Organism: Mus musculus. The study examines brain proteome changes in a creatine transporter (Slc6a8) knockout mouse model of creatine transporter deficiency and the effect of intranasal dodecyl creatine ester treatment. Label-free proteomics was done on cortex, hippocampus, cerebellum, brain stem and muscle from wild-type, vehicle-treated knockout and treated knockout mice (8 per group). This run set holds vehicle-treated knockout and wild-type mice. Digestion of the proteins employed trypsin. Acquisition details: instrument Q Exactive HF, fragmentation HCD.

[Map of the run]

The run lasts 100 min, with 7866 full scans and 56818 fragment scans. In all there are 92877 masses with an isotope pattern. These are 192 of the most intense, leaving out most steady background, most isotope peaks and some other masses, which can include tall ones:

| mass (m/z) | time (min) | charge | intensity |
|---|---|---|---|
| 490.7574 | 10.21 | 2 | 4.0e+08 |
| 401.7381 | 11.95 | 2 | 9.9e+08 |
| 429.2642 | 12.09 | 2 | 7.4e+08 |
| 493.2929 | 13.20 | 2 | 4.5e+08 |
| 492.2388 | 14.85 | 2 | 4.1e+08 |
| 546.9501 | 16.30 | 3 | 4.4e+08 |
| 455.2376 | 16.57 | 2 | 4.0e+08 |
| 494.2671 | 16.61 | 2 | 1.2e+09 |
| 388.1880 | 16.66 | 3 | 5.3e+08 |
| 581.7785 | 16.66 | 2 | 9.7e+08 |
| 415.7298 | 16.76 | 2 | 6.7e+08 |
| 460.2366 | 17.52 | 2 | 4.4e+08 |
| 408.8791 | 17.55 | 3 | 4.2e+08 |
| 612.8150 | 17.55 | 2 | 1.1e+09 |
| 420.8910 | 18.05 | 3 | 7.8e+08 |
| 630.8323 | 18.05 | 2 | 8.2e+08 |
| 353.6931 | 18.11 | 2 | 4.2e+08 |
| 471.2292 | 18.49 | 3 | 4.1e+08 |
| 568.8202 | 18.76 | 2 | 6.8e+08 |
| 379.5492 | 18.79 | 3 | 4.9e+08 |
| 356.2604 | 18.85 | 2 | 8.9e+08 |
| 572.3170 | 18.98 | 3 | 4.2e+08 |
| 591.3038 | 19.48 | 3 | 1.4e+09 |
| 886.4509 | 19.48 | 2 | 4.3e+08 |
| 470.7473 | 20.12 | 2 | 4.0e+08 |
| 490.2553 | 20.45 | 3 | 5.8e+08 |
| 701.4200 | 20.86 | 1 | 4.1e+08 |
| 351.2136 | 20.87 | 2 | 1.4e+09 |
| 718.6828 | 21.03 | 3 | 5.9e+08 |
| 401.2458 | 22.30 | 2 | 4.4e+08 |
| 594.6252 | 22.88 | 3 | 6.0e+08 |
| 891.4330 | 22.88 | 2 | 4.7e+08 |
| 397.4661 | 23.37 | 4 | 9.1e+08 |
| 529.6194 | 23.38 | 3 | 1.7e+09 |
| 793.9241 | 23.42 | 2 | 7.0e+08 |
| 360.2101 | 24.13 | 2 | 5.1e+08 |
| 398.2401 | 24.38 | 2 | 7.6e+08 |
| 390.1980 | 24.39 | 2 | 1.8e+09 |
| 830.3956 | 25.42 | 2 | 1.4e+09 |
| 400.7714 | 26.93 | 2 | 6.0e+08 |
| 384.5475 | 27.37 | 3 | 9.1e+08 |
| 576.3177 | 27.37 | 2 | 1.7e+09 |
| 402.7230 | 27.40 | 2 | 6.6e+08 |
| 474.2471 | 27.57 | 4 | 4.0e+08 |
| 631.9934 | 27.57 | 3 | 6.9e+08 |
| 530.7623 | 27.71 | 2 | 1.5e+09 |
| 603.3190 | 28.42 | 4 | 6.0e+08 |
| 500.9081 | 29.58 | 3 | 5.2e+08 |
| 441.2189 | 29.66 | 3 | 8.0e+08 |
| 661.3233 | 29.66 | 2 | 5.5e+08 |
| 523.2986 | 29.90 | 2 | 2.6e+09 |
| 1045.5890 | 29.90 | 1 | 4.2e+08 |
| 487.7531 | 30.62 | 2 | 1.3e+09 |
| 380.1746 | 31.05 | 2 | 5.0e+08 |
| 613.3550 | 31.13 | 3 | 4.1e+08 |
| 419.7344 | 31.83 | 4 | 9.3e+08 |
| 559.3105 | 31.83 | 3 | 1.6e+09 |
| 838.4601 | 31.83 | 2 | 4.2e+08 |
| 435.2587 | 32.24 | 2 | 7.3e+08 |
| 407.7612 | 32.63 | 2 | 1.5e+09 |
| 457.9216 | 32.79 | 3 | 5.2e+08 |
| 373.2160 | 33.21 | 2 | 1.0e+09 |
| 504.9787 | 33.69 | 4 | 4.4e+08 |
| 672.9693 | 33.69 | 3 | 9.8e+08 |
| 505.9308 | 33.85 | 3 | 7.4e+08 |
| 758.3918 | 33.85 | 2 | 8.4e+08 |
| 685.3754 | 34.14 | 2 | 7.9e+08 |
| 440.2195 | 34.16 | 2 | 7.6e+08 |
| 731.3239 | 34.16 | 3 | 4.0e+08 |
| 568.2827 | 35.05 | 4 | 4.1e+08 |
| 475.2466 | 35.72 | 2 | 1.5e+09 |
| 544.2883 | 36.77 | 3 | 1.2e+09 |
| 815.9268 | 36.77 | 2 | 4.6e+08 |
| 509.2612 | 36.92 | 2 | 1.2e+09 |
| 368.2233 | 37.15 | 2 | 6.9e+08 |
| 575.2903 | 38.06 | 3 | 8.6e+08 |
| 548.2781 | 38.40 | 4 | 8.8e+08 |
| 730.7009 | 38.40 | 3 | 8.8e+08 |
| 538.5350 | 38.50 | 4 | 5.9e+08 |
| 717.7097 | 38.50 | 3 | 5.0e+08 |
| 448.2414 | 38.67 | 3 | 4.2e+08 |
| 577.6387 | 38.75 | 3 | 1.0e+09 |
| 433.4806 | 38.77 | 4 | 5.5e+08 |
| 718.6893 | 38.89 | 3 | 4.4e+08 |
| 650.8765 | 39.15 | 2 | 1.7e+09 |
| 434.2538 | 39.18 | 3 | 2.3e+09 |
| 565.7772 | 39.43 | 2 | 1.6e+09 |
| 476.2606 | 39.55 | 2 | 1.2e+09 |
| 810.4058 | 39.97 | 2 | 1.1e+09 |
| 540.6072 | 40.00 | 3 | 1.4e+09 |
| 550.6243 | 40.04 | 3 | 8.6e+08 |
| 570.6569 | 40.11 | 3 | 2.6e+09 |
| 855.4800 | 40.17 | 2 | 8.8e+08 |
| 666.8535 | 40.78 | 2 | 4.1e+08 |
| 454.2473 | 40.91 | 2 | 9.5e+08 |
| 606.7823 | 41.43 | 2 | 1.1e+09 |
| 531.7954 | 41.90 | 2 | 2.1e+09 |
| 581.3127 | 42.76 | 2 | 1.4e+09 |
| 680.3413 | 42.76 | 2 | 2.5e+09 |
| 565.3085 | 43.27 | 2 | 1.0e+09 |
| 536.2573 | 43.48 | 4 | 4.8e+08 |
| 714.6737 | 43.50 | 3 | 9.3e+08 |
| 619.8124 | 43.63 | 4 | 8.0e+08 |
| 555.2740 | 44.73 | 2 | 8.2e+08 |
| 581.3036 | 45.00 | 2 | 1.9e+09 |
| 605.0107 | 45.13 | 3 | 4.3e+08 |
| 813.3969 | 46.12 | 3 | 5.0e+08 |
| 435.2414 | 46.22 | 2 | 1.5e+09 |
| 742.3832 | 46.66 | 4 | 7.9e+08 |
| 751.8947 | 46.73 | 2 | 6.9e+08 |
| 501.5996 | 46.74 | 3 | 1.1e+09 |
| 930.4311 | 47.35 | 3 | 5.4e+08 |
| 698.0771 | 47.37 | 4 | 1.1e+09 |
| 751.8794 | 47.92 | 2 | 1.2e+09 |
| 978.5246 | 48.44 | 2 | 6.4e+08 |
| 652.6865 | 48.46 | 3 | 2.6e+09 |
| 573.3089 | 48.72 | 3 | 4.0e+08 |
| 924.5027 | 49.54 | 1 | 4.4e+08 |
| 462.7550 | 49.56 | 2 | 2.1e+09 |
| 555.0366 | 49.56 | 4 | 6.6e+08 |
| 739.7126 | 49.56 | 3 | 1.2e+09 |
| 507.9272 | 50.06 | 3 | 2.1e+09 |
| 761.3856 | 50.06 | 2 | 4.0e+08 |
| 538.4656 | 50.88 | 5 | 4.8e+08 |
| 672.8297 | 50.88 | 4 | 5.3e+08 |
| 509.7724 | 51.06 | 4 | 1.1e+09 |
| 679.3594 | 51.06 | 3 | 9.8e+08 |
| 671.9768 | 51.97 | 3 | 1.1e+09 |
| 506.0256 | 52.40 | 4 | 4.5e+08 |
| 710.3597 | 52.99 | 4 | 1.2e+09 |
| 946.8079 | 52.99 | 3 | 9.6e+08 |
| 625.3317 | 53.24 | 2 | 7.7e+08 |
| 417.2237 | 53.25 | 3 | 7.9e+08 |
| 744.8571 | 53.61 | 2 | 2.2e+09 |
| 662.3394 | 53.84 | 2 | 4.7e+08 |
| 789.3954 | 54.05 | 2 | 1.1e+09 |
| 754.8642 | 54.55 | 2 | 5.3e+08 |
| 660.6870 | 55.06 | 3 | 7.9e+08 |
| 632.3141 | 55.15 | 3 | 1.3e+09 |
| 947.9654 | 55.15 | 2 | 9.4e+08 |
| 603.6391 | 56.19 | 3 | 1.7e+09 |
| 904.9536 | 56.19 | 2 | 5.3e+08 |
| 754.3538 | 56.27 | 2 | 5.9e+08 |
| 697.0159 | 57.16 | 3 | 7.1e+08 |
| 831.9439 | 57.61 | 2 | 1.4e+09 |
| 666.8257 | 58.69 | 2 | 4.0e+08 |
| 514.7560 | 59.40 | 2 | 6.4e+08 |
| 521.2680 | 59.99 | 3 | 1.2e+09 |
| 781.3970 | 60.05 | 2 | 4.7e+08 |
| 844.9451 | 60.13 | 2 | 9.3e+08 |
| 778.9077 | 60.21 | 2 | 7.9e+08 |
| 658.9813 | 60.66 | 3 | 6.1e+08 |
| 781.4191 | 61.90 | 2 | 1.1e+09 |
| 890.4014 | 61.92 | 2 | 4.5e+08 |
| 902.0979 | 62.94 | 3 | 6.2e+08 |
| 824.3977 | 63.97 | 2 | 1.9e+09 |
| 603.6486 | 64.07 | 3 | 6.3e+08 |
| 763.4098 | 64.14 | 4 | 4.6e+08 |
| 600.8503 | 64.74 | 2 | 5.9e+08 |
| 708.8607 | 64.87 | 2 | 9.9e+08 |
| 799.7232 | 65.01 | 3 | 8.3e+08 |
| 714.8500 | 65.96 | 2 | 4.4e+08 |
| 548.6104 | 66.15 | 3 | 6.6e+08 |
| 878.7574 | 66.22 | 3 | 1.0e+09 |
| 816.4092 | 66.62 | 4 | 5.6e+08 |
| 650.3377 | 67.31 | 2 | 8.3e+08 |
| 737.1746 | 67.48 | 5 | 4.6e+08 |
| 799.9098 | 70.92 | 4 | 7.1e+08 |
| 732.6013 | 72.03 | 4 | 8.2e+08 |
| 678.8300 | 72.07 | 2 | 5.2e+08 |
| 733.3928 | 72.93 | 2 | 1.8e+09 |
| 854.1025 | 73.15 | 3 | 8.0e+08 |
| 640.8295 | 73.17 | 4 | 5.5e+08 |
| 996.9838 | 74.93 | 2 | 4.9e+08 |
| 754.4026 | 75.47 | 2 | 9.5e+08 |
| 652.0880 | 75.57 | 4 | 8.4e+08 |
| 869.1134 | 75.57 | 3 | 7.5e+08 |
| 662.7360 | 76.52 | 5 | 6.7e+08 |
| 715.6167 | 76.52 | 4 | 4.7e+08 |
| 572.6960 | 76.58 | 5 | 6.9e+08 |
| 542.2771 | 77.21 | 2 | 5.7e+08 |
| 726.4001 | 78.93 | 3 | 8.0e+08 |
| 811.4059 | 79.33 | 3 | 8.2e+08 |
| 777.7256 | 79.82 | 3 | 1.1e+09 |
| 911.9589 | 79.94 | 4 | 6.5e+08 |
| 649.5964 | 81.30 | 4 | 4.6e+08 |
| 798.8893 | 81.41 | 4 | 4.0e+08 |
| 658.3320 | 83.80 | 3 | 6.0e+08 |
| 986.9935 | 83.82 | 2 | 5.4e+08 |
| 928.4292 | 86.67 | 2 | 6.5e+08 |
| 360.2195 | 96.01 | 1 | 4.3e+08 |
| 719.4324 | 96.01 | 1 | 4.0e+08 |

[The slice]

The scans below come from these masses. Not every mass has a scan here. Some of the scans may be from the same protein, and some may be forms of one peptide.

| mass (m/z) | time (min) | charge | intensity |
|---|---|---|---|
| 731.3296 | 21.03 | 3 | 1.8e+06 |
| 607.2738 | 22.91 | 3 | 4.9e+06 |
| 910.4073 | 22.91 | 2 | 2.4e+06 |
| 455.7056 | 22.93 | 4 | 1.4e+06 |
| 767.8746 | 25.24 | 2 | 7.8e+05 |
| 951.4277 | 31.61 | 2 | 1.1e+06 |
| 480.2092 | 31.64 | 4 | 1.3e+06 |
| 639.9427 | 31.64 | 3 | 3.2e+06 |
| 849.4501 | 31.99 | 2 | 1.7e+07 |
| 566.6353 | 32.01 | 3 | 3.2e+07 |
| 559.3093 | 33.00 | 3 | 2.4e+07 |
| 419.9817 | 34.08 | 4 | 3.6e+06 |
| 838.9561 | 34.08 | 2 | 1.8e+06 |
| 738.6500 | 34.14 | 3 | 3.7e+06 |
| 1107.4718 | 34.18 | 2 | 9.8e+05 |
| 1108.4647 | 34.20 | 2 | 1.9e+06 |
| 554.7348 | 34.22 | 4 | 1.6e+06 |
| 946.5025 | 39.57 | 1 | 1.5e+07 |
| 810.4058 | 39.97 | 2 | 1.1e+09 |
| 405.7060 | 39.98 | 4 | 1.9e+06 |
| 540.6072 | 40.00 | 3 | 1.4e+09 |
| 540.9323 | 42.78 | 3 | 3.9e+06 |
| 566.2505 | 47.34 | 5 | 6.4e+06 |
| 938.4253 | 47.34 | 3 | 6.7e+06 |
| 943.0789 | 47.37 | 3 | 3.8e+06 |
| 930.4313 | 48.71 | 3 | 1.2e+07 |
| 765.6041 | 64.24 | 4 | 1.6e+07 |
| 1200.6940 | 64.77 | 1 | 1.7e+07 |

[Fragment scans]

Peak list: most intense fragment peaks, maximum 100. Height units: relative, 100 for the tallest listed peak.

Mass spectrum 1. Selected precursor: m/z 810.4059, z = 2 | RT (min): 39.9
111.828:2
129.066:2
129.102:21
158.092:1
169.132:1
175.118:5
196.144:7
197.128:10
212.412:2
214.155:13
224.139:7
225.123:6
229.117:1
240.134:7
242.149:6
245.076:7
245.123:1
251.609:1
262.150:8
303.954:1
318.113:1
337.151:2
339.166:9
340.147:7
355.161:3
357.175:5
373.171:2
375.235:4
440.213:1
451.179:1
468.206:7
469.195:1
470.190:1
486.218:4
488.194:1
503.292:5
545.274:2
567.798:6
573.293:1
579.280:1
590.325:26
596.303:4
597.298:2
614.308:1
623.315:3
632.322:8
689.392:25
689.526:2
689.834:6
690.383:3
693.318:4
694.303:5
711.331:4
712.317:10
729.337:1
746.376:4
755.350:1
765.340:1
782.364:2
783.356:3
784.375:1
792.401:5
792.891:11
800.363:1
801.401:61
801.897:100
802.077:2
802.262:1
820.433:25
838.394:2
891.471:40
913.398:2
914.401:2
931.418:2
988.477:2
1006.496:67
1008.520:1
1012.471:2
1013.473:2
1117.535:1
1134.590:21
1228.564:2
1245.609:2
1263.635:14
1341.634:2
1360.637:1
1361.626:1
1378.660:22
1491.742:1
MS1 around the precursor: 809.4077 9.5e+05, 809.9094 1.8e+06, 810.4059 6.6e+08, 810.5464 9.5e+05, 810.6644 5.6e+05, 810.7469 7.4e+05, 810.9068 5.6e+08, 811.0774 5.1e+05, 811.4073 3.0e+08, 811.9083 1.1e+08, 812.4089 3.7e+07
Annotated peaks:
- parent-NH3^2, 801.897
- y9, 1006.496
- parent-H2O^2, 801.401
- y8, 891.471
- y5, 590.325
- y7, 820.433
- y6, 689.392
- y12, 1378.660
- y10, 1134.590
- y11, 1263.635
- a2, 214.155
- b6-NH3, 712.317
- b3-H2O, 339.166
- y11^2, 632.322
- y2, 262.150
- b3-NH3, 340.147
- int. DE, 245.076
- b4-H2O, 468.206
- b2-H2O, 224.139
- y10^2, 567.798
- y12^2, 689.834
- b2-NH3, 225.123
- b2, 242.149
- y1, 175.118
- b3, 357.175
- y4, 503.292
- b5-H2O, 596.303
- y3, 375.235
- b6-H2O, 711.331
- y13^2, 746.376
- b4, 486.218
- int. DEK-H2O, 355.161
- b7-NH3, 783.356
- y11-H2O^2, 623.315
- b9-H2O+i, 1013.473
- int. DEK, 373.171
- b9-H2O, 1012.471
- b8-H2O, 913.398
- b7-H2O, 782.364
- b8, 931.418
- y9-H2O, 988.477
- b12-NH3, 1341.634
- b6, 729.337
- y12-NH3, 1361.626
- y13, 1491.742
- y5-NH3, 573.293
- int. DEKD, 488.194
- y12-H2O, 1360.637
- b4-NH3, 469.195
- y2-NH3, 245.123
- b5, 614.308
- int. LD, 229.117
- int. DAM, 318.113
- y1-NH3, 158.092
Candidates, best first:
  QLDEKDAMVSQLSR (99%)

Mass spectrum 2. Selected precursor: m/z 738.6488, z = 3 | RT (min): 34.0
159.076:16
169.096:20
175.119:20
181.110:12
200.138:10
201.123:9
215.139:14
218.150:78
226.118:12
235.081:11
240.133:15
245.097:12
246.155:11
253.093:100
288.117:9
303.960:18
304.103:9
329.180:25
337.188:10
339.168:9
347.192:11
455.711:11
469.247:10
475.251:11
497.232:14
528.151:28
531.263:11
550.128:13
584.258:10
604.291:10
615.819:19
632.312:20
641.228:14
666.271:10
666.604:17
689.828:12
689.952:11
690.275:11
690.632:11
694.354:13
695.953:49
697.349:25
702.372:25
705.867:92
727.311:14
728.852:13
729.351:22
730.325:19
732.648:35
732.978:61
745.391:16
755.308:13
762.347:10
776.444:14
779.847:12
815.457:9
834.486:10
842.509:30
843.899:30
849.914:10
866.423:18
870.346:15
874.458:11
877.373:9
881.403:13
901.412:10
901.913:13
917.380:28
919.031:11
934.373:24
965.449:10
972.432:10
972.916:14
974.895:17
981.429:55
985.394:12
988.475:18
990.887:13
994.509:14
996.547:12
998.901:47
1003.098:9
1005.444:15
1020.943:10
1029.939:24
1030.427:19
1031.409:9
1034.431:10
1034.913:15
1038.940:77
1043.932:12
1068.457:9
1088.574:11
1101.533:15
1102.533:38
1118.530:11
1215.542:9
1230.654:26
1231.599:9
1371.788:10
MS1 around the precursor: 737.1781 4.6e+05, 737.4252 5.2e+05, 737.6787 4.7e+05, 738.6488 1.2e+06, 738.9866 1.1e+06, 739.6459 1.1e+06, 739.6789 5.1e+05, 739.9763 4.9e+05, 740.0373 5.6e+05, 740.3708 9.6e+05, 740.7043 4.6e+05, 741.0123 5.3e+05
Annotated peaks:
- b2, 253.093
- y2, 218.150
- y16^2, 1038.940
- parent-NH3^3, 732.978
- y15^2, 981.429
- b15^2, 998.901
- parent-H2O^3, 732.648
- y13^2, 843.899
- b4, 528.151
- y3-H2O, 329.180
- y16-H2O^2, 1029.939
- b14^2, 934.373
- b11^2, 730.325
- y16-NH3^2, 1030.427
- b13^2, 870.346
- b5, 641.228
- y15-NH3^2, 972.916
- y14^2+i, 901.913
- y6, 755.308
- y4, 475.251
- b7^2, 455.711
- b2-H2O, 235.081
- y3, 347.192
- b9^2, 584.258
- y5, 604.291
- y2-H2O, 200.138
- y14^2, 901.412
- y15-H2O^2, 972.432
- b16^2, 1034.431
- y2-NH3, 201.123
Candidates, best first:
  HDC[Carbamidomethyl]DLLREQYEEEQEAK plus a sodium ion in place of a proton (+21.982 Da), site not determined (90%)

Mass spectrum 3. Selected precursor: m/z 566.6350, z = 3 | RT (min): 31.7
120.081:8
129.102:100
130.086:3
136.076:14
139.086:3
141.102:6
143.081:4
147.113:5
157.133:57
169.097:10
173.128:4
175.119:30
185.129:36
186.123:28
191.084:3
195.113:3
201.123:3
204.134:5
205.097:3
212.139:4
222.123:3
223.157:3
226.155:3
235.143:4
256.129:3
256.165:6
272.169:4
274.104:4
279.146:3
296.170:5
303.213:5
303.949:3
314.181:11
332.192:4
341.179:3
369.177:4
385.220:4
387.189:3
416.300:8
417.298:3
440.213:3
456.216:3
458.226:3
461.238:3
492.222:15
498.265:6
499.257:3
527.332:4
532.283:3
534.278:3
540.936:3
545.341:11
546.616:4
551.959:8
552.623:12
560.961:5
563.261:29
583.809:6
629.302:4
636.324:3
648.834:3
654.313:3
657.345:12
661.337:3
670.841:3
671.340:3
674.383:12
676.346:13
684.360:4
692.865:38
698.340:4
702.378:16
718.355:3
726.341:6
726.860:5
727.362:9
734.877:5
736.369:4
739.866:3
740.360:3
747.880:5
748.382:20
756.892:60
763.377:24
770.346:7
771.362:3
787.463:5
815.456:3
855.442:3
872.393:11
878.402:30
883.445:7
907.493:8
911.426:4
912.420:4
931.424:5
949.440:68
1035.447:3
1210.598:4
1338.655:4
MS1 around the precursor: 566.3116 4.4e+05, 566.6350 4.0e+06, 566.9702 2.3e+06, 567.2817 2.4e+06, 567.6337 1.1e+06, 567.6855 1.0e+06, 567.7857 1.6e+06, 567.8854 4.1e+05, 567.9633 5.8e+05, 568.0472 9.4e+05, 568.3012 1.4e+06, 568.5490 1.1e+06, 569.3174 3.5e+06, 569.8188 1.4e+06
Annotated peaks: none made
Candidates, best first: unidentified

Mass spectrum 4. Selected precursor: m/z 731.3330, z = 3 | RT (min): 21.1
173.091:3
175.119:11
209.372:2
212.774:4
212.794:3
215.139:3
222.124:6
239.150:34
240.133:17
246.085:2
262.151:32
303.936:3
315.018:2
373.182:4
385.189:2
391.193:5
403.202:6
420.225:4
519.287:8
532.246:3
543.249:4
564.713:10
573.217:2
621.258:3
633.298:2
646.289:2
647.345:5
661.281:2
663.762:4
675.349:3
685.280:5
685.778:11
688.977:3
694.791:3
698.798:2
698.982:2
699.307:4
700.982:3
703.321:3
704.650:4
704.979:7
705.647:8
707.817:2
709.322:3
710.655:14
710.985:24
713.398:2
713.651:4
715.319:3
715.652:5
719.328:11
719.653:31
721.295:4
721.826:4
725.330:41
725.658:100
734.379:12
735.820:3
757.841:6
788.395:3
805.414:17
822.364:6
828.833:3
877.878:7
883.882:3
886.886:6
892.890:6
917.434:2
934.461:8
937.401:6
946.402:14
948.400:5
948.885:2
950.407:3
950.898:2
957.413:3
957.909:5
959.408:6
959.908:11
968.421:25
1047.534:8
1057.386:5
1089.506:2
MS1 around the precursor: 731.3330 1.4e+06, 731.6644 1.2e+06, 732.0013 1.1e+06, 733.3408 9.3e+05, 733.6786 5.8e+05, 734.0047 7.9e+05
Annotated peaks:
- parent-NH3^3, 725.658
- parent-H2O^3, 725.330
- b2-H2O, 239.150
- y2, 262.151
- y16^2, 968.421
- y7, 805.414
- b2-NH3, 240.133
- y6, 734.379
- y16-NH3^2, 959.908
- b11-NH3^2, 685.778
- y1, 175.119
- b9-NH3^2, 564.713
- y4, 519.287
- y8, 934.461
- y9, 1047.534
- y15-H2O^2, 877.878
- y15^2, 886.886
- y14^2, 822.364
- b15-NH3^2, 892.890
- y13^2, 757.841
- y16-H2O^2, 959.408
- b3-NH3, 403.202
- y3, 391.193
- b11-H2O^2, 685.280
- b16-NH3^2+i, 957.909
- y5, 647.345
- y3-H2O, 373.182
- b3, 420.225
- b12-NH3^2, 721.295
- b16-NH3^2, 957.413
- b14-NH3^2, 828.833
- b10-NH3^2, 621.258
- b4-NH3, 532.246
- y7-NH3, 788.395
- b5-NH3, 661.281
- y12-NH3^2, 698.798
- y8-NH3, 917.434
Candidates, best first:
  QKYEETQAELEASQKESR and a potassium ion in place of a proton (+37.956 Da), position not fixed by the fragments (90%)

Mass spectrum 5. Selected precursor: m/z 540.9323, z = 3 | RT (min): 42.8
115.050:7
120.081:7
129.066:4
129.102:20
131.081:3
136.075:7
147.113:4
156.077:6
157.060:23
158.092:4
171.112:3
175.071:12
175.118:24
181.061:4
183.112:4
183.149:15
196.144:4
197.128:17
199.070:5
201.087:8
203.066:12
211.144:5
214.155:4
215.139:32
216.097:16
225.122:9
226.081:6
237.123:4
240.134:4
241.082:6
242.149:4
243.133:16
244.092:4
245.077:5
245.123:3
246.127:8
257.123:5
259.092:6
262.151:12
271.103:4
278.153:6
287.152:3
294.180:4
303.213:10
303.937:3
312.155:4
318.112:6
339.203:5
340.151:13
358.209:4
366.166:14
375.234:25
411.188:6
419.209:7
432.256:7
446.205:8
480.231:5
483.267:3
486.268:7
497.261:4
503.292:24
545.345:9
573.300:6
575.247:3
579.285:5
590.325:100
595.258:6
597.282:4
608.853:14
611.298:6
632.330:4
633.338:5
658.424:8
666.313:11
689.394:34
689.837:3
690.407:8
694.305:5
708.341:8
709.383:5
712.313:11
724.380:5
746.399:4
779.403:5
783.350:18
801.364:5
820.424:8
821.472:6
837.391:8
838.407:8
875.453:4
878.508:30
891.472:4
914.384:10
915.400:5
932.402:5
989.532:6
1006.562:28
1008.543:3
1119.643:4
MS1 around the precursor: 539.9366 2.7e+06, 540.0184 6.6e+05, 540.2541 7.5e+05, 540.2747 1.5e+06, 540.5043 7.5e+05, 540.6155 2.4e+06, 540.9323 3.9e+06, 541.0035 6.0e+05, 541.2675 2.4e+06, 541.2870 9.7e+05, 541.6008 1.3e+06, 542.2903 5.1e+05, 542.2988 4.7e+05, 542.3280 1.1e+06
Relative to scan 1, this peptide measures about 0.98 Da heavier. Shared peaks include that scan's y1, y2, y3, y4, y5, y6, y8 and y12^2. Shifted by that mass: that scan's b2 to 243.133, b8 to 932.402.
Annotated peaks:
- y5, 590.325
- y6, 689.394
- a2, 215.139
- y3, 375.234
- y4, 503.292
- y1, 175.118
- b7-H2O, 783.350
- int. SQ, 216.097
- b2, 243.133
- b3-H2O, 340.151
- y2, 262.151
- b6-H2O, 712.313
- b8-H2O, 914.384
- b2-H2O, 225.122
- int. KDAM, 446.205
- y4-NH3, 486.268
- y5-NH3, 573.300
- int. DAM, 318.112
- b7, 801.364
- int. DE, 245.077
- b8, 932.402
- b5-H2O, 597.282
- y8, 891.472
- int. QL, 242.149
- int. QL-CO, 214.155
- y1-NH3, 158.092
- y3-NH3, 358.209
- y5-NH3^2, 287.152
- y2-NH3, 245.123
- y12^2, 689.837
Candidates, best first:
  Q[Deamidated]LDEKDAMVSQLSR (99%)

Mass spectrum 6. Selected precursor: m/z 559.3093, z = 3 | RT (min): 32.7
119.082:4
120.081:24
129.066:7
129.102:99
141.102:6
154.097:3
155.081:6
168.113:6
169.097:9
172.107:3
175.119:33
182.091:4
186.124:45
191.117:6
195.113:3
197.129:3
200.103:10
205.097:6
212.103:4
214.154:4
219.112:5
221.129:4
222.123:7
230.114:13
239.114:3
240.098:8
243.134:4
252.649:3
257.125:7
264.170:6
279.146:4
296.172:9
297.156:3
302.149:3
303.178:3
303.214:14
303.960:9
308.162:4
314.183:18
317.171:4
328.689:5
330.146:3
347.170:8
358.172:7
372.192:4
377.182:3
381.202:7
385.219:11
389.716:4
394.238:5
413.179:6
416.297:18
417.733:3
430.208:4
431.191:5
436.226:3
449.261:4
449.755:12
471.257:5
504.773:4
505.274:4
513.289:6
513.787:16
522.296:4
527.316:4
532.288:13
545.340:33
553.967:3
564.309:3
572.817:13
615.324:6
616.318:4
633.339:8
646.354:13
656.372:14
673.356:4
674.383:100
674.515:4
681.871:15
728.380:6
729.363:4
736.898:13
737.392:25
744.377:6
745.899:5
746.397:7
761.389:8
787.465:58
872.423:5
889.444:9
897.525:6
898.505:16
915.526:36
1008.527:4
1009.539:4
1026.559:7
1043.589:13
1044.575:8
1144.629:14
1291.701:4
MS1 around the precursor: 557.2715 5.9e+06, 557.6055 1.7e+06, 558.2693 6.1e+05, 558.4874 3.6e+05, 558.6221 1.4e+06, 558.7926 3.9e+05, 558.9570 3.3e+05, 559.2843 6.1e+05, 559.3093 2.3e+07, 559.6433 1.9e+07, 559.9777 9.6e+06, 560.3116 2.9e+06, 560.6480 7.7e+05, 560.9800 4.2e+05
Annotated peaks:
- y5, 674.383
- y6, 787.465
- b2, 186.124
- y7, 915.526
- y4, 545.340
- y1, 175.119
- y12-NH3^2, 737.392
- immonium F, 120.081
- y3, 416.297
- b3, 314.183
- y7-NH3, 898.505
- y8-NH3^2, 513.787
- y11^2, 681.871
- y9, 1144.629
- y2, 303.214
- y5-H2O, 656.372
- b5, 532.288
- y10^2, 646.354
- y8, 1043.589
- int. TQ, 230.114
- y12-H2O^2, 736.898
- y9^2, 572.817
- y7-NH3^2, 449.755
- b4, 385.219
- int. QA, 200.103
- b8, 889.444
- b2-NH3, 169.097
- b3-H2O, 296.172
- b6, 633.339
- b7, 761.389
- int. QAF, 347.170
- y12^2+i, 746.397
- b7^2, 381.202
- int. QQ, 257.125
- int. TQQ, 358.172
- y8-NH3, 1026.559
- y8-H2O^2, 513.289
- int. AF-CO, 191.117
- b2-H2O, 168.113
- y4-H2O^2, 264.170
- b6-H2O, 615.324
- int. TQQI, 471.257
- y6^2, 394.238
- y5-H2O^2, 328.689
- y12^2, 745.899
- b8-NH3, 872.423
- int. AF, 219.112
- b6-H2O^2, 308.162
- int. TQ-H2O, 212.103
- y7-H2O^2, 449.261
- y8^2, 522.296
- y11-NH3^2, 673.356
- b6^2, 317.171
- y10, 1291.701
- b7-H2O^2, 372.192
- int. IE, 243.134
- int. QA-CO, 172.107
- b3-NH3, 297.156
- y9-NH3^2, 564.309
- b8-H2O^2, 436.226
- int. FTQ, 377.182
Candidates, best first:
  GKQAFTQQIEELKR (99%)

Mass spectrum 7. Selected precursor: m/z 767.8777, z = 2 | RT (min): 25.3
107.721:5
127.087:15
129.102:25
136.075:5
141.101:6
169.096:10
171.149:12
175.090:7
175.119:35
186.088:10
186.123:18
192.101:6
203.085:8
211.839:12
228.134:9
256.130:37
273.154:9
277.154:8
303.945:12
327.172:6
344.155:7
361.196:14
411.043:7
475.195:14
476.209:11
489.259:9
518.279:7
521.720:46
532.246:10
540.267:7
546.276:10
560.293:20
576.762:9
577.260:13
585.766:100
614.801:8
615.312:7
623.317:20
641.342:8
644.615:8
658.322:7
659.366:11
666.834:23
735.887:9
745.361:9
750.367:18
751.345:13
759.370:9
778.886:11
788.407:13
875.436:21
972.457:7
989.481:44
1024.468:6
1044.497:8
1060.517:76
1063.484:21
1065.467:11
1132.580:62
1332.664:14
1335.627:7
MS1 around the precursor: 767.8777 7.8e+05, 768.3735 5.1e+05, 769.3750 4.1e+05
Annotated peaks:
- y9, 1060.517
- y8, 989.481
- y1, 175.119
- y11^2, 666.834
- y7, 875.436
- y10^2, 623.317
- y4, 560.293
- y2, 361.196
- y11, 1332.664
- y6, 788.407
- y5, 659.366
- b5, 546.276
- y3, 489.259
- parent-NH3^2, 759.370
- b2, 203.085
- y10-NH3^2, 614.801
- a5, 518.279
- y8-NH3, 972.457
- a2, 175.090
- y11-NH3^2, 658.322
Candidates, best first:
  AMSK[Carbamidomethyl]ANSEVAQWR (90%)

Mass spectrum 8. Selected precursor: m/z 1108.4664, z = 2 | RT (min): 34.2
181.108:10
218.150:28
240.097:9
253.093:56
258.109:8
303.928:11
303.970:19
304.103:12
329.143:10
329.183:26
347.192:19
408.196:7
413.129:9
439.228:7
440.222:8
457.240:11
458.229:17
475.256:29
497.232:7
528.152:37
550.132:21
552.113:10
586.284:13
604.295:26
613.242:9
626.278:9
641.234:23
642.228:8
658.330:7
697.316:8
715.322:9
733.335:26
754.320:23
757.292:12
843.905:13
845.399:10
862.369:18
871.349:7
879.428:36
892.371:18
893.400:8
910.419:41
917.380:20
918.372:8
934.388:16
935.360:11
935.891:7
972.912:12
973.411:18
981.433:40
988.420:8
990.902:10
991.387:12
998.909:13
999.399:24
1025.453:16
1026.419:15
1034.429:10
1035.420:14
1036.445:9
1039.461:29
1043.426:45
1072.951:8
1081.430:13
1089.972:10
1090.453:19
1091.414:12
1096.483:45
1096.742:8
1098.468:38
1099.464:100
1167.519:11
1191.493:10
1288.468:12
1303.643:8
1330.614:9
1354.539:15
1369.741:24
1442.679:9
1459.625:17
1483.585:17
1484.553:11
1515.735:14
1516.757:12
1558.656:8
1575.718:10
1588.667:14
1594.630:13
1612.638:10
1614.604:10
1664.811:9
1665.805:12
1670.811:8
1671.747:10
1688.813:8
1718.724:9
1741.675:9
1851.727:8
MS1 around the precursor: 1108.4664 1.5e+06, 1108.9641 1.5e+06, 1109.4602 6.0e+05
Relative to scan 2, the neutral mass is about 1.99 Da heavier. Shared peaks include that scan's b2, b4, b5, y2, y3, y4 and y5. Moved by the same mass, divided by the ion's charge: scan 2's b13^2 to 871.349, b14^2 to 935.360, b16^2 to 1035.420.
Annotated peaks:
- parent-H2O^2, 1099.464
- b2, 253.093
- b7, 910.419
- b4, 528.152
- y4, 475.256
- y2, 218.150
- y3-H2O, 329.183
- y6, 733.335
- y5, 604.295
- b5, 641.234
- b6, 754.320
- y3, 347.192
- y15-H2O^2, 973.411
- y7, 862.369
- y4-NH3, 458.229
- b11, 1483.585
- y8, 1025.453
- b16-H2O^2, 1026.419
- b10, 1354.539
- b16^2, 1035.420
- b12-H2O, 1594.630
- y5-H2O, 586.284
- b15-NH3^2, 991.387
- y10-H2O, 1288.468
- b14^2, 935.360
- y4-H2O, 457.240
- b15-H2O^2, 990.902
- b12, 1612.638
- y13-NH3, 1671.747
- y12, 1575.718
- b9, 1191.493
- b3, 413.129
- b13, 1741.675
- y6-H2O, 715.322
- a5, 613.242
- int. EQ-H2O, 240.097
- b14-H2O, 1851.727
- b7-NH3, 893.400
- int. EQ, 258.109
- y12-NH3, 1558.656
- b13^2, 871.349
Candidates, best first:
  HDC[Carbamidomethyl]DLLREQYEEEQEAK, carrying an aluminium ion in place of three protons (+23.958 Da) at an undetermined site (90%)

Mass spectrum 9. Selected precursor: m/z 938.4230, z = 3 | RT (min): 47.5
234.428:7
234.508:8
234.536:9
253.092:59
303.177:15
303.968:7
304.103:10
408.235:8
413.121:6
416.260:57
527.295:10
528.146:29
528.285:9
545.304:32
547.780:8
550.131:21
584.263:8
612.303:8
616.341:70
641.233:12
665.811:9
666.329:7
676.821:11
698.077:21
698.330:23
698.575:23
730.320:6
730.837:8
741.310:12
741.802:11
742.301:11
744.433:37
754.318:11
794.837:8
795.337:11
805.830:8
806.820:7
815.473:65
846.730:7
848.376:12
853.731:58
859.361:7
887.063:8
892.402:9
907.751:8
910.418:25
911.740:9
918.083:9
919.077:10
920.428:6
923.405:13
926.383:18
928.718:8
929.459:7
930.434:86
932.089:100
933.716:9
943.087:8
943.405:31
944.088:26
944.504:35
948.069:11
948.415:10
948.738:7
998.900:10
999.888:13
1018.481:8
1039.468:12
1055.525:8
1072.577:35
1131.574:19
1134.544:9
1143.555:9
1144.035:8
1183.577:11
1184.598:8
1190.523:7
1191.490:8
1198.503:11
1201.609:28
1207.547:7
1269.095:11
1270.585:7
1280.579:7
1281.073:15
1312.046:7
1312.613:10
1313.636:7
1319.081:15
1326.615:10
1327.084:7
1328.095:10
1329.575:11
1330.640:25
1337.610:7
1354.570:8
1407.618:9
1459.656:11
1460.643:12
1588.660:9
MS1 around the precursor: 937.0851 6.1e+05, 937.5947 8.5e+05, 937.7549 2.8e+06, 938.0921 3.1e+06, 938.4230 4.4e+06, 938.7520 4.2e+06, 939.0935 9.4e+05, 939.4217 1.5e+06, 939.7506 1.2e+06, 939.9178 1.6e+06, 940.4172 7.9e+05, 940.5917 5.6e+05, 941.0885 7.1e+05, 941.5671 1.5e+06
Annotated peaks: none made
Candidates, best first: unknown

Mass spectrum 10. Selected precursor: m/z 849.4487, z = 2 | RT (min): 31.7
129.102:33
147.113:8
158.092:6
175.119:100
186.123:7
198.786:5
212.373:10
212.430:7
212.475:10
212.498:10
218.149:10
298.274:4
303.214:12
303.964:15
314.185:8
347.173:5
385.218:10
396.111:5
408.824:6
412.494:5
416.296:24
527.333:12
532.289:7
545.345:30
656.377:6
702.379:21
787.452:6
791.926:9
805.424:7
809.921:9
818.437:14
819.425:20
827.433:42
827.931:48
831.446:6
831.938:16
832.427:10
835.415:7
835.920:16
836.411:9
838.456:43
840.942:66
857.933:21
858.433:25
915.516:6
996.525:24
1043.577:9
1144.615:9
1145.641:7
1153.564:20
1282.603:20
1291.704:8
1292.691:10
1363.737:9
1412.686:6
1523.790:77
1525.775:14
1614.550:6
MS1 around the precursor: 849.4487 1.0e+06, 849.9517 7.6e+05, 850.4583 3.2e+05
Annotated peaks: none made
Candidates, best first: unassigned

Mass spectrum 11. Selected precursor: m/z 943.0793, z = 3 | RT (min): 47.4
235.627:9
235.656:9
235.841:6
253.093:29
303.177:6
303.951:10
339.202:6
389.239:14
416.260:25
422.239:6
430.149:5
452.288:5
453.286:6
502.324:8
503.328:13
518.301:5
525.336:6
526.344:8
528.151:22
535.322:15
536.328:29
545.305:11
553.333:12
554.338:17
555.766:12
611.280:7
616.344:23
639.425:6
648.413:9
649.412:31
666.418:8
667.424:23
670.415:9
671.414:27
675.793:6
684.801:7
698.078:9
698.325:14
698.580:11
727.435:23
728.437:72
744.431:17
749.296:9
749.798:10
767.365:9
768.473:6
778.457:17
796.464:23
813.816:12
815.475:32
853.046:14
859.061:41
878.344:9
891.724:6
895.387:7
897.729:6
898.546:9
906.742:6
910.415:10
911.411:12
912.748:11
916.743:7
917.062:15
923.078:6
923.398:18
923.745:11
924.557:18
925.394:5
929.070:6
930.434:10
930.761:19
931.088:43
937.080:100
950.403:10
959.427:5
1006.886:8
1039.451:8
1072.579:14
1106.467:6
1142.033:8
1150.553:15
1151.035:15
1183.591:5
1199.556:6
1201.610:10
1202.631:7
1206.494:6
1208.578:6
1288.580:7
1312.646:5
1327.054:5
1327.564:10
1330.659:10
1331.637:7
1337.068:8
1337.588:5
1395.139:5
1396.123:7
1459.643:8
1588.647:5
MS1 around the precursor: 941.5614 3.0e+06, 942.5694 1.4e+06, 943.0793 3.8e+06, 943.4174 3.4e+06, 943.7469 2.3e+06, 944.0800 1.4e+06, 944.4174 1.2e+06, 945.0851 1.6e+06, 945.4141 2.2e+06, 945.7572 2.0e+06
Relative to scan 8, this peptide measures about 611.30 Da heavier. Shared peaks include scan 8's b2, b4 and b7.
Annotated peaks:
- parent-H2O^3, 937.080
- y7, 815.475
- b2, 253.093
- y3, 416.260
- y5, 616.344
- b4, 528.151
- b14^2, 923.398
- y6, 744.431
- y18^2, 1150.553
- y9^2, 555.766
- y4, 545.305
- y15-H2O^2, 950.403
- b21^2+i, 1327.564
- b7, 910.415
- y18-NH3^2, 1142.033
- b15^2, 1006.886
- b11, 1459.643
- b8, 1039.451
- y21-NH3^2, 1337.068
- y11^2, 684.801
- y10-H2O^2, 611.280
- y19-NH3^2, 1199.556
- b17^2, 1106.467
- b19^2, 1206.494
- y11-H2O^2, 675.793
- y2, 303.177
- y15^2, 959.427
- b21^2, 1327.054
- b12, 1588.647
Candidates, best first:
  HDC[Carbamidomethyl]DLLREQYEEEQEAKAELQR with a calcium ion in place of two protons (+37.947 Da); the site is not settled (90%)

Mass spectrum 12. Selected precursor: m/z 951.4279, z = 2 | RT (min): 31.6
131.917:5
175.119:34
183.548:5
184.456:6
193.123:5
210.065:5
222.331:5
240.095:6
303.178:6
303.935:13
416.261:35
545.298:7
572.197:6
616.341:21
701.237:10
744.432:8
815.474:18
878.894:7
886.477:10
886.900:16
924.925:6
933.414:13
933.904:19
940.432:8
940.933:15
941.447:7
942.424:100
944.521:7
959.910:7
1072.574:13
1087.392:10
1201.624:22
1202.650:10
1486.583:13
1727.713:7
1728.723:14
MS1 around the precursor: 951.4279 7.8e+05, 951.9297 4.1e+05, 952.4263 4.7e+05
Against scan 11, the neutral mass is about 925.37 Da lighter. The peaks in common include scan 11's y2, y3, y4, y5, y6 and y7.
Annotated peaks:
- parent-H2O^2, 942.424
- y3, 416.261
- y1, 175.119
- y10, 1201.624
- y5, 616.341
- y7, 815.474
- b14+i, 1728.723
- y9, 1072.574
- b12, 1486.583
- b8, 1087.392
- b5, 701.237
- y6, 744.432
- y4, 545.298
- b14, 1727.713
- y8, 944.521
- b4, 572.197
- y2, 303.178
Candidates, best first:
  EQYEEEQEAKAELQR + a sodium ion in place of a proton (+21.982 Da) (site open) (90%)

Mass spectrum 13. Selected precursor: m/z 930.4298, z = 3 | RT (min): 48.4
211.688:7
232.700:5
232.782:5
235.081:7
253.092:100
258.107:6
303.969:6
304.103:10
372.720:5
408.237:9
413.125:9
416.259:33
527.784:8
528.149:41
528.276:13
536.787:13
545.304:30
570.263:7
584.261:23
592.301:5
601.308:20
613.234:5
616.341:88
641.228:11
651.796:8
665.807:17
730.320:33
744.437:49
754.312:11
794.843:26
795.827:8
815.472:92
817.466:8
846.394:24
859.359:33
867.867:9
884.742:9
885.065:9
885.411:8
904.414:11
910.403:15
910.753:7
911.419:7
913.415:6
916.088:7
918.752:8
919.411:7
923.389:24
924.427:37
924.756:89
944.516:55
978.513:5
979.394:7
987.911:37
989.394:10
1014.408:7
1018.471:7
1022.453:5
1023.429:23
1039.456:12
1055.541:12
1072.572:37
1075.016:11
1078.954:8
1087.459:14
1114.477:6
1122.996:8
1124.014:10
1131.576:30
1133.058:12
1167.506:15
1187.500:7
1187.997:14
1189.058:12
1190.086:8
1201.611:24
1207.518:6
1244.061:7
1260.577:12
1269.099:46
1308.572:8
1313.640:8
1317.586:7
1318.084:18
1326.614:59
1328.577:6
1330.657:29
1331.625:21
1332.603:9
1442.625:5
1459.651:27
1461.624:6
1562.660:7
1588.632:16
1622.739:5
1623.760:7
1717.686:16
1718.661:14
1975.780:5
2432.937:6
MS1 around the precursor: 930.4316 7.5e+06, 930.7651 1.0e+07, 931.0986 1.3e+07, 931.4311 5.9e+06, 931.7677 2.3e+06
Against scan 11, the neutral mass is about 37.95 Da lighter. The peaks in common include scan 11's b8, b11, b14^2, y3, y4, y5, y6 and y7. Shifted by that mass, divided by the ion's charge: scan 11's b15^2 to 987.911, b19^2 to 1187.500, y9^2 to 536.787, y18^2 to 1131.576.
Annotated peaks:
- b2, 253.092
- y7, 815.472
- parent-NH3^3, 924.756
- y5, 616.341
- y21^2, 1326.614
- y8, 944.516
- y6, 744.437
- y20^2, 1269.099
- b4, 528.149
- parent-H2O^3, 924.427
- b15^2, 987.911
- y9, 1072.572
- b11^2, 730.320
- y3, 416.259
- b13^2, 859.359
- y18^2, 1131.576
- y4, 545.304
- y11, 1330.657
- b11, 1459.651
- b12^2, 794.843
- y10, 1201.611
- b14^2, 923.389
- b9^2, 584.261
- b16^2, 1023.429
- y10^2, 601.308
- y21-NH3^2, 1318.084
- b10^2, 665.807
- b13, 1717.686
- b7, 910.403
- b9, 1167.506
- b19^2+i, 1187.997
- b17^2, 1087.459
- y4-NH3, 528.276
- y9^2, 536.787
- y20-NH3^2, 1260.577
- y9-NH3, 1055.541
- b8, 1039.456
- y17^2, 1075.016
- b5, 641.228
- b6, 754.312
- y7^2, 408.237
- y21^3, 884.742
- b3, 413.125
- b17-NH3^2, 1078.954
- b18^2, 1122.996
- y9-H2O^2, 527.784
- y11-NH3, 1313.640
- y16^2, 1018.471
- b15-NH3^2, 979.394
- b19^2, 1187.500
- b2-H2O, 235.081
- b16-H2O^2, 1014.408
- b20^2, 1244.061
- y21-H2O^2, 1317.586
- b18-NH3^2, 1114.477
- int. EQ, 258.107
- a5, 613.234
- y13, 1622.739
- b8-NH3, 1022.453
- y10-H2O^2, 592.301
- b11-NH3, 1442.625
- y6^2, 372.720
Candidates, best first:
  HDC[Carbamidomethyl]DLLREQYEEEQEAKAELQR (99%)

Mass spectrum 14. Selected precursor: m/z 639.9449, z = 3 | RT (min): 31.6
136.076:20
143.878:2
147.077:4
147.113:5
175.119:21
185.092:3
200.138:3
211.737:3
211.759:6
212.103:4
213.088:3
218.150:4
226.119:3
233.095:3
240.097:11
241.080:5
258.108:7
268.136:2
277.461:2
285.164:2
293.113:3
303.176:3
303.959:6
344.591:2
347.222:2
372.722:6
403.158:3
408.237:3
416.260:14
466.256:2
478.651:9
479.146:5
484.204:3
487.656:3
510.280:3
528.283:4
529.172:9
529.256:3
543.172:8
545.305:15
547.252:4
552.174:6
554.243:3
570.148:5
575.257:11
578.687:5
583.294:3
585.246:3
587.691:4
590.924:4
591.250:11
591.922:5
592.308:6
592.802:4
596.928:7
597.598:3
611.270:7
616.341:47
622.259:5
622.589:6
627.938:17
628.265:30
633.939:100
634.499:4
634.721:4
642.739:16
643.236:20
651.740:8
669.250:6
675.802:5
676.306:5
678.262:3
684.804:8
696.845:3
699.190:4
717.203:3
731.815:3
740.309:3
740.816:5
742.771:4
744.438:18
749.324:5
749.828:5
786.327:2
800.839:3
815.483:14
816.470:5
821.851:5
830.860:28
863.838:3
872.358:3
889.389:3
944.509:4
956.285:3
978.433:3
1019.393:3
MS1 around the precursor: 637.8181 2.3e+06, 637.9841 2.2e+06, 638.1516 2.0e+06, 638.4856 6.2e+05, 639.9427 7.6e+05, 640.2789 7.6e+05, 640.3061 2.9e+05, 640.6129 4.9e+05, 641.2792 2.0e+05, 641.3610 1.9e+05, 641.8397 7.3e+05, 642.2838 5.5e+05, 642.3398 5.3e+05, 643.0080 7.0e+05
Relative to scan 12, the neutral mass is about 15.97 Da heavier. Shared peaks include scan 12's y1, y2, y3, y4, y5, y6, y7 and y8. Moved by the same mass: scan 12's b5 to 717.203.
Annotated peaks:
- parent-H2O^3, 633.939
- y5, 616.341
- y13^2, 830.860
- y1, 175.119
- immonium Y, 136.076
- b10-NH3^2, 643.236
- y6, 744.438
- b10-H2O^2, 642.739
- y4, 545.305
- y3, 416.260
- y7, 815.483
- b2-H2O, 240.097
- y11^2, 684.804
- b10^2, 651.740
- b2, 258.108
- y14^3, 596.928
- y6^2, 372.722
- y10-H2O^2, 592.308
- y12^2+i, 749.828
- y11-NH3^2, 676.306
- b2-NH3, 241.080
- y11-H2O^2, 675.802
- y13-H2O^2, 821.851
- y12^2, 749.324
- y12-NH3^2, 740.816
- y8, 944.509
- y4-NH3, 528.283
- b12-H2O^2, 742.771
- b5-H2O, 699.190
- y10-NH3^2, 592.802
- b7-H2O, 956.285
- b5, 717.203
- b3-H2O, 403.158
- b14^2, 872.358
- y2, 303.176
- b14-NH3^2, 863.838
- b11-H2O^2, 678.262
- y7^2, 408.237
- int. AK, 200.138
- int. YE, 293.113
- y13^3, 554.243
- y2-H2O, 285.164
Candidates, best first:
  EQYEEEQEAKAELQR plus a potassium ion in place of a proton (+37.956 Da), site not determined (90%)

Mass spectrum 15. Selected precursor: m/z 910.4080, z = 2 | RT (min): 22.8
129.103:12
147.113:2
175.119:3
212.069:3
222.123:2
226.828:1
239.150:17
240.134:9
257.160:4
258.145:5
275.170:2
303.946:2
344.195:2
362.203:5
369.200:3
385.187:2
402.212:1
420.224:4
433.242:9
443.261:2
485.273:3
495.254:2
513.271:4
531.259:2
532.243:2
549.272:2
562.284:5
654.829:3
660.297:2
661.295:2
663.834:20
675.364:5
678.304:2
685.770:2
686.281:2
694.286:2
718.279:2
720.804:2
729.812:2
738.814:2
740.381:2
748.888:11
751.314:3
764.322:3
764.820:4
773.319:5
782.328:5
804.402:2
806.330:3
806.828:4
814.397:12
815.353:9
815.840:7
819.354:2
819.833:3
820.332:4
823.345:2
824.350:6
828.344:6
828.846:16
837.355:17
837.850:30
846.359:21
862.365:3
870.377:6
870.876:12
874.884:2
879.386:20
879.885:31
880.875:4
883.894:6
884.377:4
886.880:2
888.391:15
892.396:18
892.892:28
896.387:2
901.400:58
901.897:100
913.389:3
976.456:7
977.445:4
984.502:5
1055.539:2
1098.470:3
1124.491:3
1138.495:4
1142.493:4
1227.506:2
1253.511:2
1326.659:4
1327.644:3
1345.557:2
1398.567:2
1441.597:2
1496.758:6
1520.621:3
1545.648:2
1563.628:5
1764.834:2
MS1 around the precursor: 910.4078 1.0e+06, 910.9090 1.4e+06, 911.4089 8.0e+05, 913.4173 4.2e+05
Against scan 4, the neutral mass is about 372.18 Da lighter. The peaks in common include scan 4's b3. Shifted by that mass: that scan's y4 to 147.113 (y1 here), y5 to 275.170 (y2 here), y6 to 362.203 (y3 here), y7 to 433.242 (y4 here), y8 to 562.284 (y5 here).
Annotated peaks:
- parent-NH3^2, 901.897
- parent-H2O^2, 901.400
- y14-NH3^2, 837.850
- b2-H2O, 239.150
- b14^2, 837.355
- b14-NH3^2, 828.846
- y1-H2O, 129.103
- y4, 433.242
- b2-NH3, 240.134
- b14-H2O^2, 828.344
- y7-H2O, 824.350
- b13^2, 773.319
- y13^2, 782.328
- y3, 362.203
- y5, 562.284
- y6, 675.364
- y13, 1563.628
- y2-NH3, 258.145
- b3, 420.224
- b2, 257.160
- b13-NH3^2, 764.820
- y10, 1142.493
- y10-H2O, 1124.491
- b13-H2O^2, 764.322
- y8, 913.389
- b5-NH3, 661.295
- y1, 147.113
- b13, 1545.648
- b11-NH3^2, 685.770
- b12^2, 729.812
- b12-H2O^2, 720.804
- b4-NH3, 532.243
- y8-NH3, 896.387
- b12-NH3, 1441.597
- b11^2, 694.286
- b4, 549.272
- b4-H2O, 531.259
- y3-H2O, 344.195
- y2, 275.170
- b5-H2O, 660.297
- b5, 678.304
- b3-H2O, 402.212
Candidates, best first:
  QKYEETQAELEASQK with a potassium ion in place of a proton (+37.956 Da) (unlocalised) (90%)

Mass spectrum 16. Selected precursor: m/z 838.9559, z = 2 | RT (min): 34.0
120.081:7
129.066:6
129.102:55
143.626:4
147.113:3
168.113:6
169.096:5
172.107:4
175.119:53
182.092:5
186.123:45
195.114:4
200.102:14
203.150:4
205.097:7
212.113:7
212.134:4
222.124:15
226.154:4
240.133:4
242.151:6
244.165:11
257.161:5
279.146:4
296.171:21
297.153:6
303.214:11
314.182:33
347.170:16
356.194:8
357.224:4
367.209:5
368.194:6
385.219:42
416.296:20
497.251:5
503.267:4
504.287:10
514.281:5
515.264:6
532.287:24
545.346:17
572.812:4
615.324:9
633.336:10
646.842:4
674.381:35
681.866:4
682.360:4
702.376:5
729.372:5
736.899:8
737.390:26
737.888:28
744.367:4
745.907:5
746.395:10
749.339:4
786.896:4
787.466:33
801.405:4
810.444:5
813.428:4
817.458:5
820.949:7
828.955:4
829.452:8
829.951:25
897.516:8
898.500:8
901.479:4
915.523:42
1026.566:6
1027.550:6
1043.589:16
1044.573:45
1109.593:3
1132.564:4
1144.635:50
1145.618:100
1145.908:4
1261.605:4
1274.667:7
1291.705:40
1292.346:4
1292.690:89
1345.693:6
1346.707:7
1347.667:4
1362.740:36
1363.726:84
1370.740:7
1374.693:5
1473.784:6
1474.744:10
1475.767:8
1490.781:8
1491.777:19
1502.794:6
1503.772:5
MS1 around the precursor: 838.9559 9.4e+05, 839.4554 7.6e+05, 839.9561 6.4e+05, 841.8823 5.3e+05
Relative to scan 6, this peptide measures about 0.99 Da heavier. The peaks in common include scan 6's b6, y1, y2, y3, y4, y5, y6 and y7. Shifted by that mass, divided by the ion's charge: scan 6's y8 to 1044.573, y9 to 1145.618, y10 to 1292.690, y10^2 to 646.842, y11^2 to 682.360.
Annotated peaks:
- y9, 1145.618
- y10, 1292.690
- y11, 1363.726
- y1, 175.119
- b2, 186.123
- y8, 1044.573
- y7, 915.523
- b4, 385.219
- y5, 674.381
- y6, 787.466
- b3, 314.182
- y12-NH3^2, 737.888
- y12-H2O^2, 737.390
- parent-H2O^2, 829.951
- b5, 532.287
- b3-H2O, 296.171
- y3, 416.296
- y12, 1491.777
- y4, 545.346
- int. QAF, 347.170
- int. QA, 200.102
- y2, 303.214
- y12^2, 746.395
- y12-NH3, 1474.744
- b6, 633.336
- b6-H2O, 615.324
- y7-H2O, 897.516
- y7-NH3, 898.500
- immonium F, 120.081
- y10-H2O, 1274.667
- y11-NH3, 1346.707
- y12-H2O, 1473.784
- y8-NH3, 1027.550
- b2-H2O, 168.113
- b4-NH3, 368.194
- b13, 1502.794
- b3-NH3, 297.153
- y11-H2O, 1345.693
- b5-NH3, 515.264
- int. QI, 242.151
- y8-H2O, 1026.566
- y13^2, 810.444
- int. KQ, 257.161
- b2-NH3, 169.096
- b12, 1374.693
- b5-H2O, 514.281
- b4-H2O, 367.209
- y11^2, 682.360
- y10^2, 646.842
- a4, 357.224
- b11, 1261.605
- b10, 1132.564
- int. QA-CO, 172.107
- b7-H2O, 744.367
Candidates, best first:
  GKQAFTQ[Deamidated]QIEELKR (99%)

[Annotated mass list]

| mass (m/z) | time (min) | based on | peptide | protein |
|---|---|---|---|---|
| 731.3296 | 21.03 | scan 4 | QKYEETQAELEASQKESR with a potassium ion in place of a proton (+37.956 Da) (unlocalised) | Myh4 |
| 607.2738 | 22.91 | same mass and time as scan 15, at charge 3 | QKYEETQAELEASQK, carrying a potassium ion in place of a proton (+37.956 Da) at an undetermined site | Myh4 |
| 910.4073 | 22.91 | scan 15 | QKYEETQAELEASQK plus a potassium ion in place of a proton (+37.956 Da), site not determined | Myh4 |
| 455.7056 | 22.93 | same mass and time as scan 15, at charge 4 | QKYEETQAELEASQK, carrying a potassium ion in place of a proton (+37.956 Da) at an undetermined site | Myh4 |
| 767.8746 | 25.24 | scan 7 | AMSK[Carbamidomethyl]ANSEVAQWR | Myh4 (or a close relative) |
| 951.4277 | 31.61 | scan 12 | EQYEEEQEAKAELQR plus a sodium ion in place of a proton (+21.982 Da), site not determined | Myh4 (or a close relative) |
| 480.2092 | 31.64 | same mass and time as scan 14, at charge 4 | EQYEEEQEAKAELQR and a potassium ion in place of a proton (+37.956 Da), position not fixed by the fragments | Myh4 (or a close relative) |
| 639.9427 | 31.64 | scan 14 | EQYEEEQEAKAELQR, carrying a potassium ion in place of a proton (+37.956 Da) at an undetermined site | Myh4 (or a close relative) |
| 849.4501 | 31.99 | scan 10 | unknown | - |
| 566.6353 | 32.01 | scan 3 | unknown | - |
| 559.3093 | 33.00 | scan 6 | GKQAFTQQIEELKR | Myh4 (or a close relative) |
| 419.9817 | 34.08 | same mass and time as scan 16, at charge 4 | GKQAFTQ[Deamidated]QIEELKR | Myh4 (or a close relative) |
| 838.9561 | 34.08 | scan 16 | GKQAFTQ[Deamidated]QIEELKR | Myh4 (or a close relative) |
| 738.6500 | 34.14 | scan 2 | HDC[Carbamidomethyl]DLLREQYEEEQEAK with a sodium ion in place of a proton (+21.982 Da); the site is not settled | Myh4 (or a close relative) |
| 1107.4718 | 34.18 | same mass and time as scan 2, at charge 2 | HDC[Carbamidomethyl]DLLREQYEEEQEAK and a sodium ion in place of a proton (+21.982 Da), position not fixed by the fragments | Myh4 (or a close relative) |
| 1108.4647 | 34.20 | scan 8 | HDC[Carbamidomethyl]DLLREQYEEEQEAK with an aluminium ion in place of three protons (+23.958 Da); the site is not settled | Myh4 (or a close relative) |
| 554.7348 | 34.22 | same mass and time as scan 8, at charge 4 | HDC[Carbamidomethyl]DLLREQYEEEQEAK with an aluminium ion in place of three protons (+23.958 Da) (unlocalised) | Myh4 (or a close relative) |
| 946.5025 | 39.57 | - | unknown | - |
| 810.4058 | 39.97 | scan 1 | QLDEKDAMVSQLSR | Myh4 |
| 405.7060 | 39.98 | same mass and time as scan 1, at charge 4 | QLDEKDAMVSQLSR | Myh4 |
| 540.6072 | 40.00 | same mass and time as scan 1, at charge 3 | QLDEKDAMVSQLSR | Myh4 |
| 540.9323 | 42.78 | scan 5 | Q[Deamidated]LDEKDAMVSQLSR | Myh4 |
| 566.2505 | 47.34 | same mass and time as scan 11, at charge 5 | HDC[Carbamidomethyl]DLLREQYEEEQEAKAELQR and a calcium ion in place of two protons (+37.947 Da), position not fixed by the fragments | Myh4 (or a close relative) |
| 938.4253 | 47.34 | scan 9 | unknown | - |
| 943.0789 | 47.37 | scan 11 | HDC[Carbamidomethyl]DLLREQYEEEQEAKAELQR with a calcium ion in place of two protons (+37.947 Da) (unlocalised) | Myh4 (or a close relative) |
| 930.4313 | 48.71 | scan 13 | HDC[Carbamidomethyl]DLLREQYEEEQEAKAELQR | Myh4 (or a close relative) |
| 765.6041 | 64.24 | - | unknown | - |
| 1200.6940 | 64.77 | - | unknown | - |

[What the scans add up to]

- Scans 1, 2, 4, 5, 6, 7, 8, 11, 12, 13, 14, 15 and 16: 8 peptides of Myosin-4 (Myh4, Q5SX39). These scans cover residues 1294-1321, 1342-1376 and 1462-1479 of its 1939 residues. 5 of the peptides could also come from a close relative.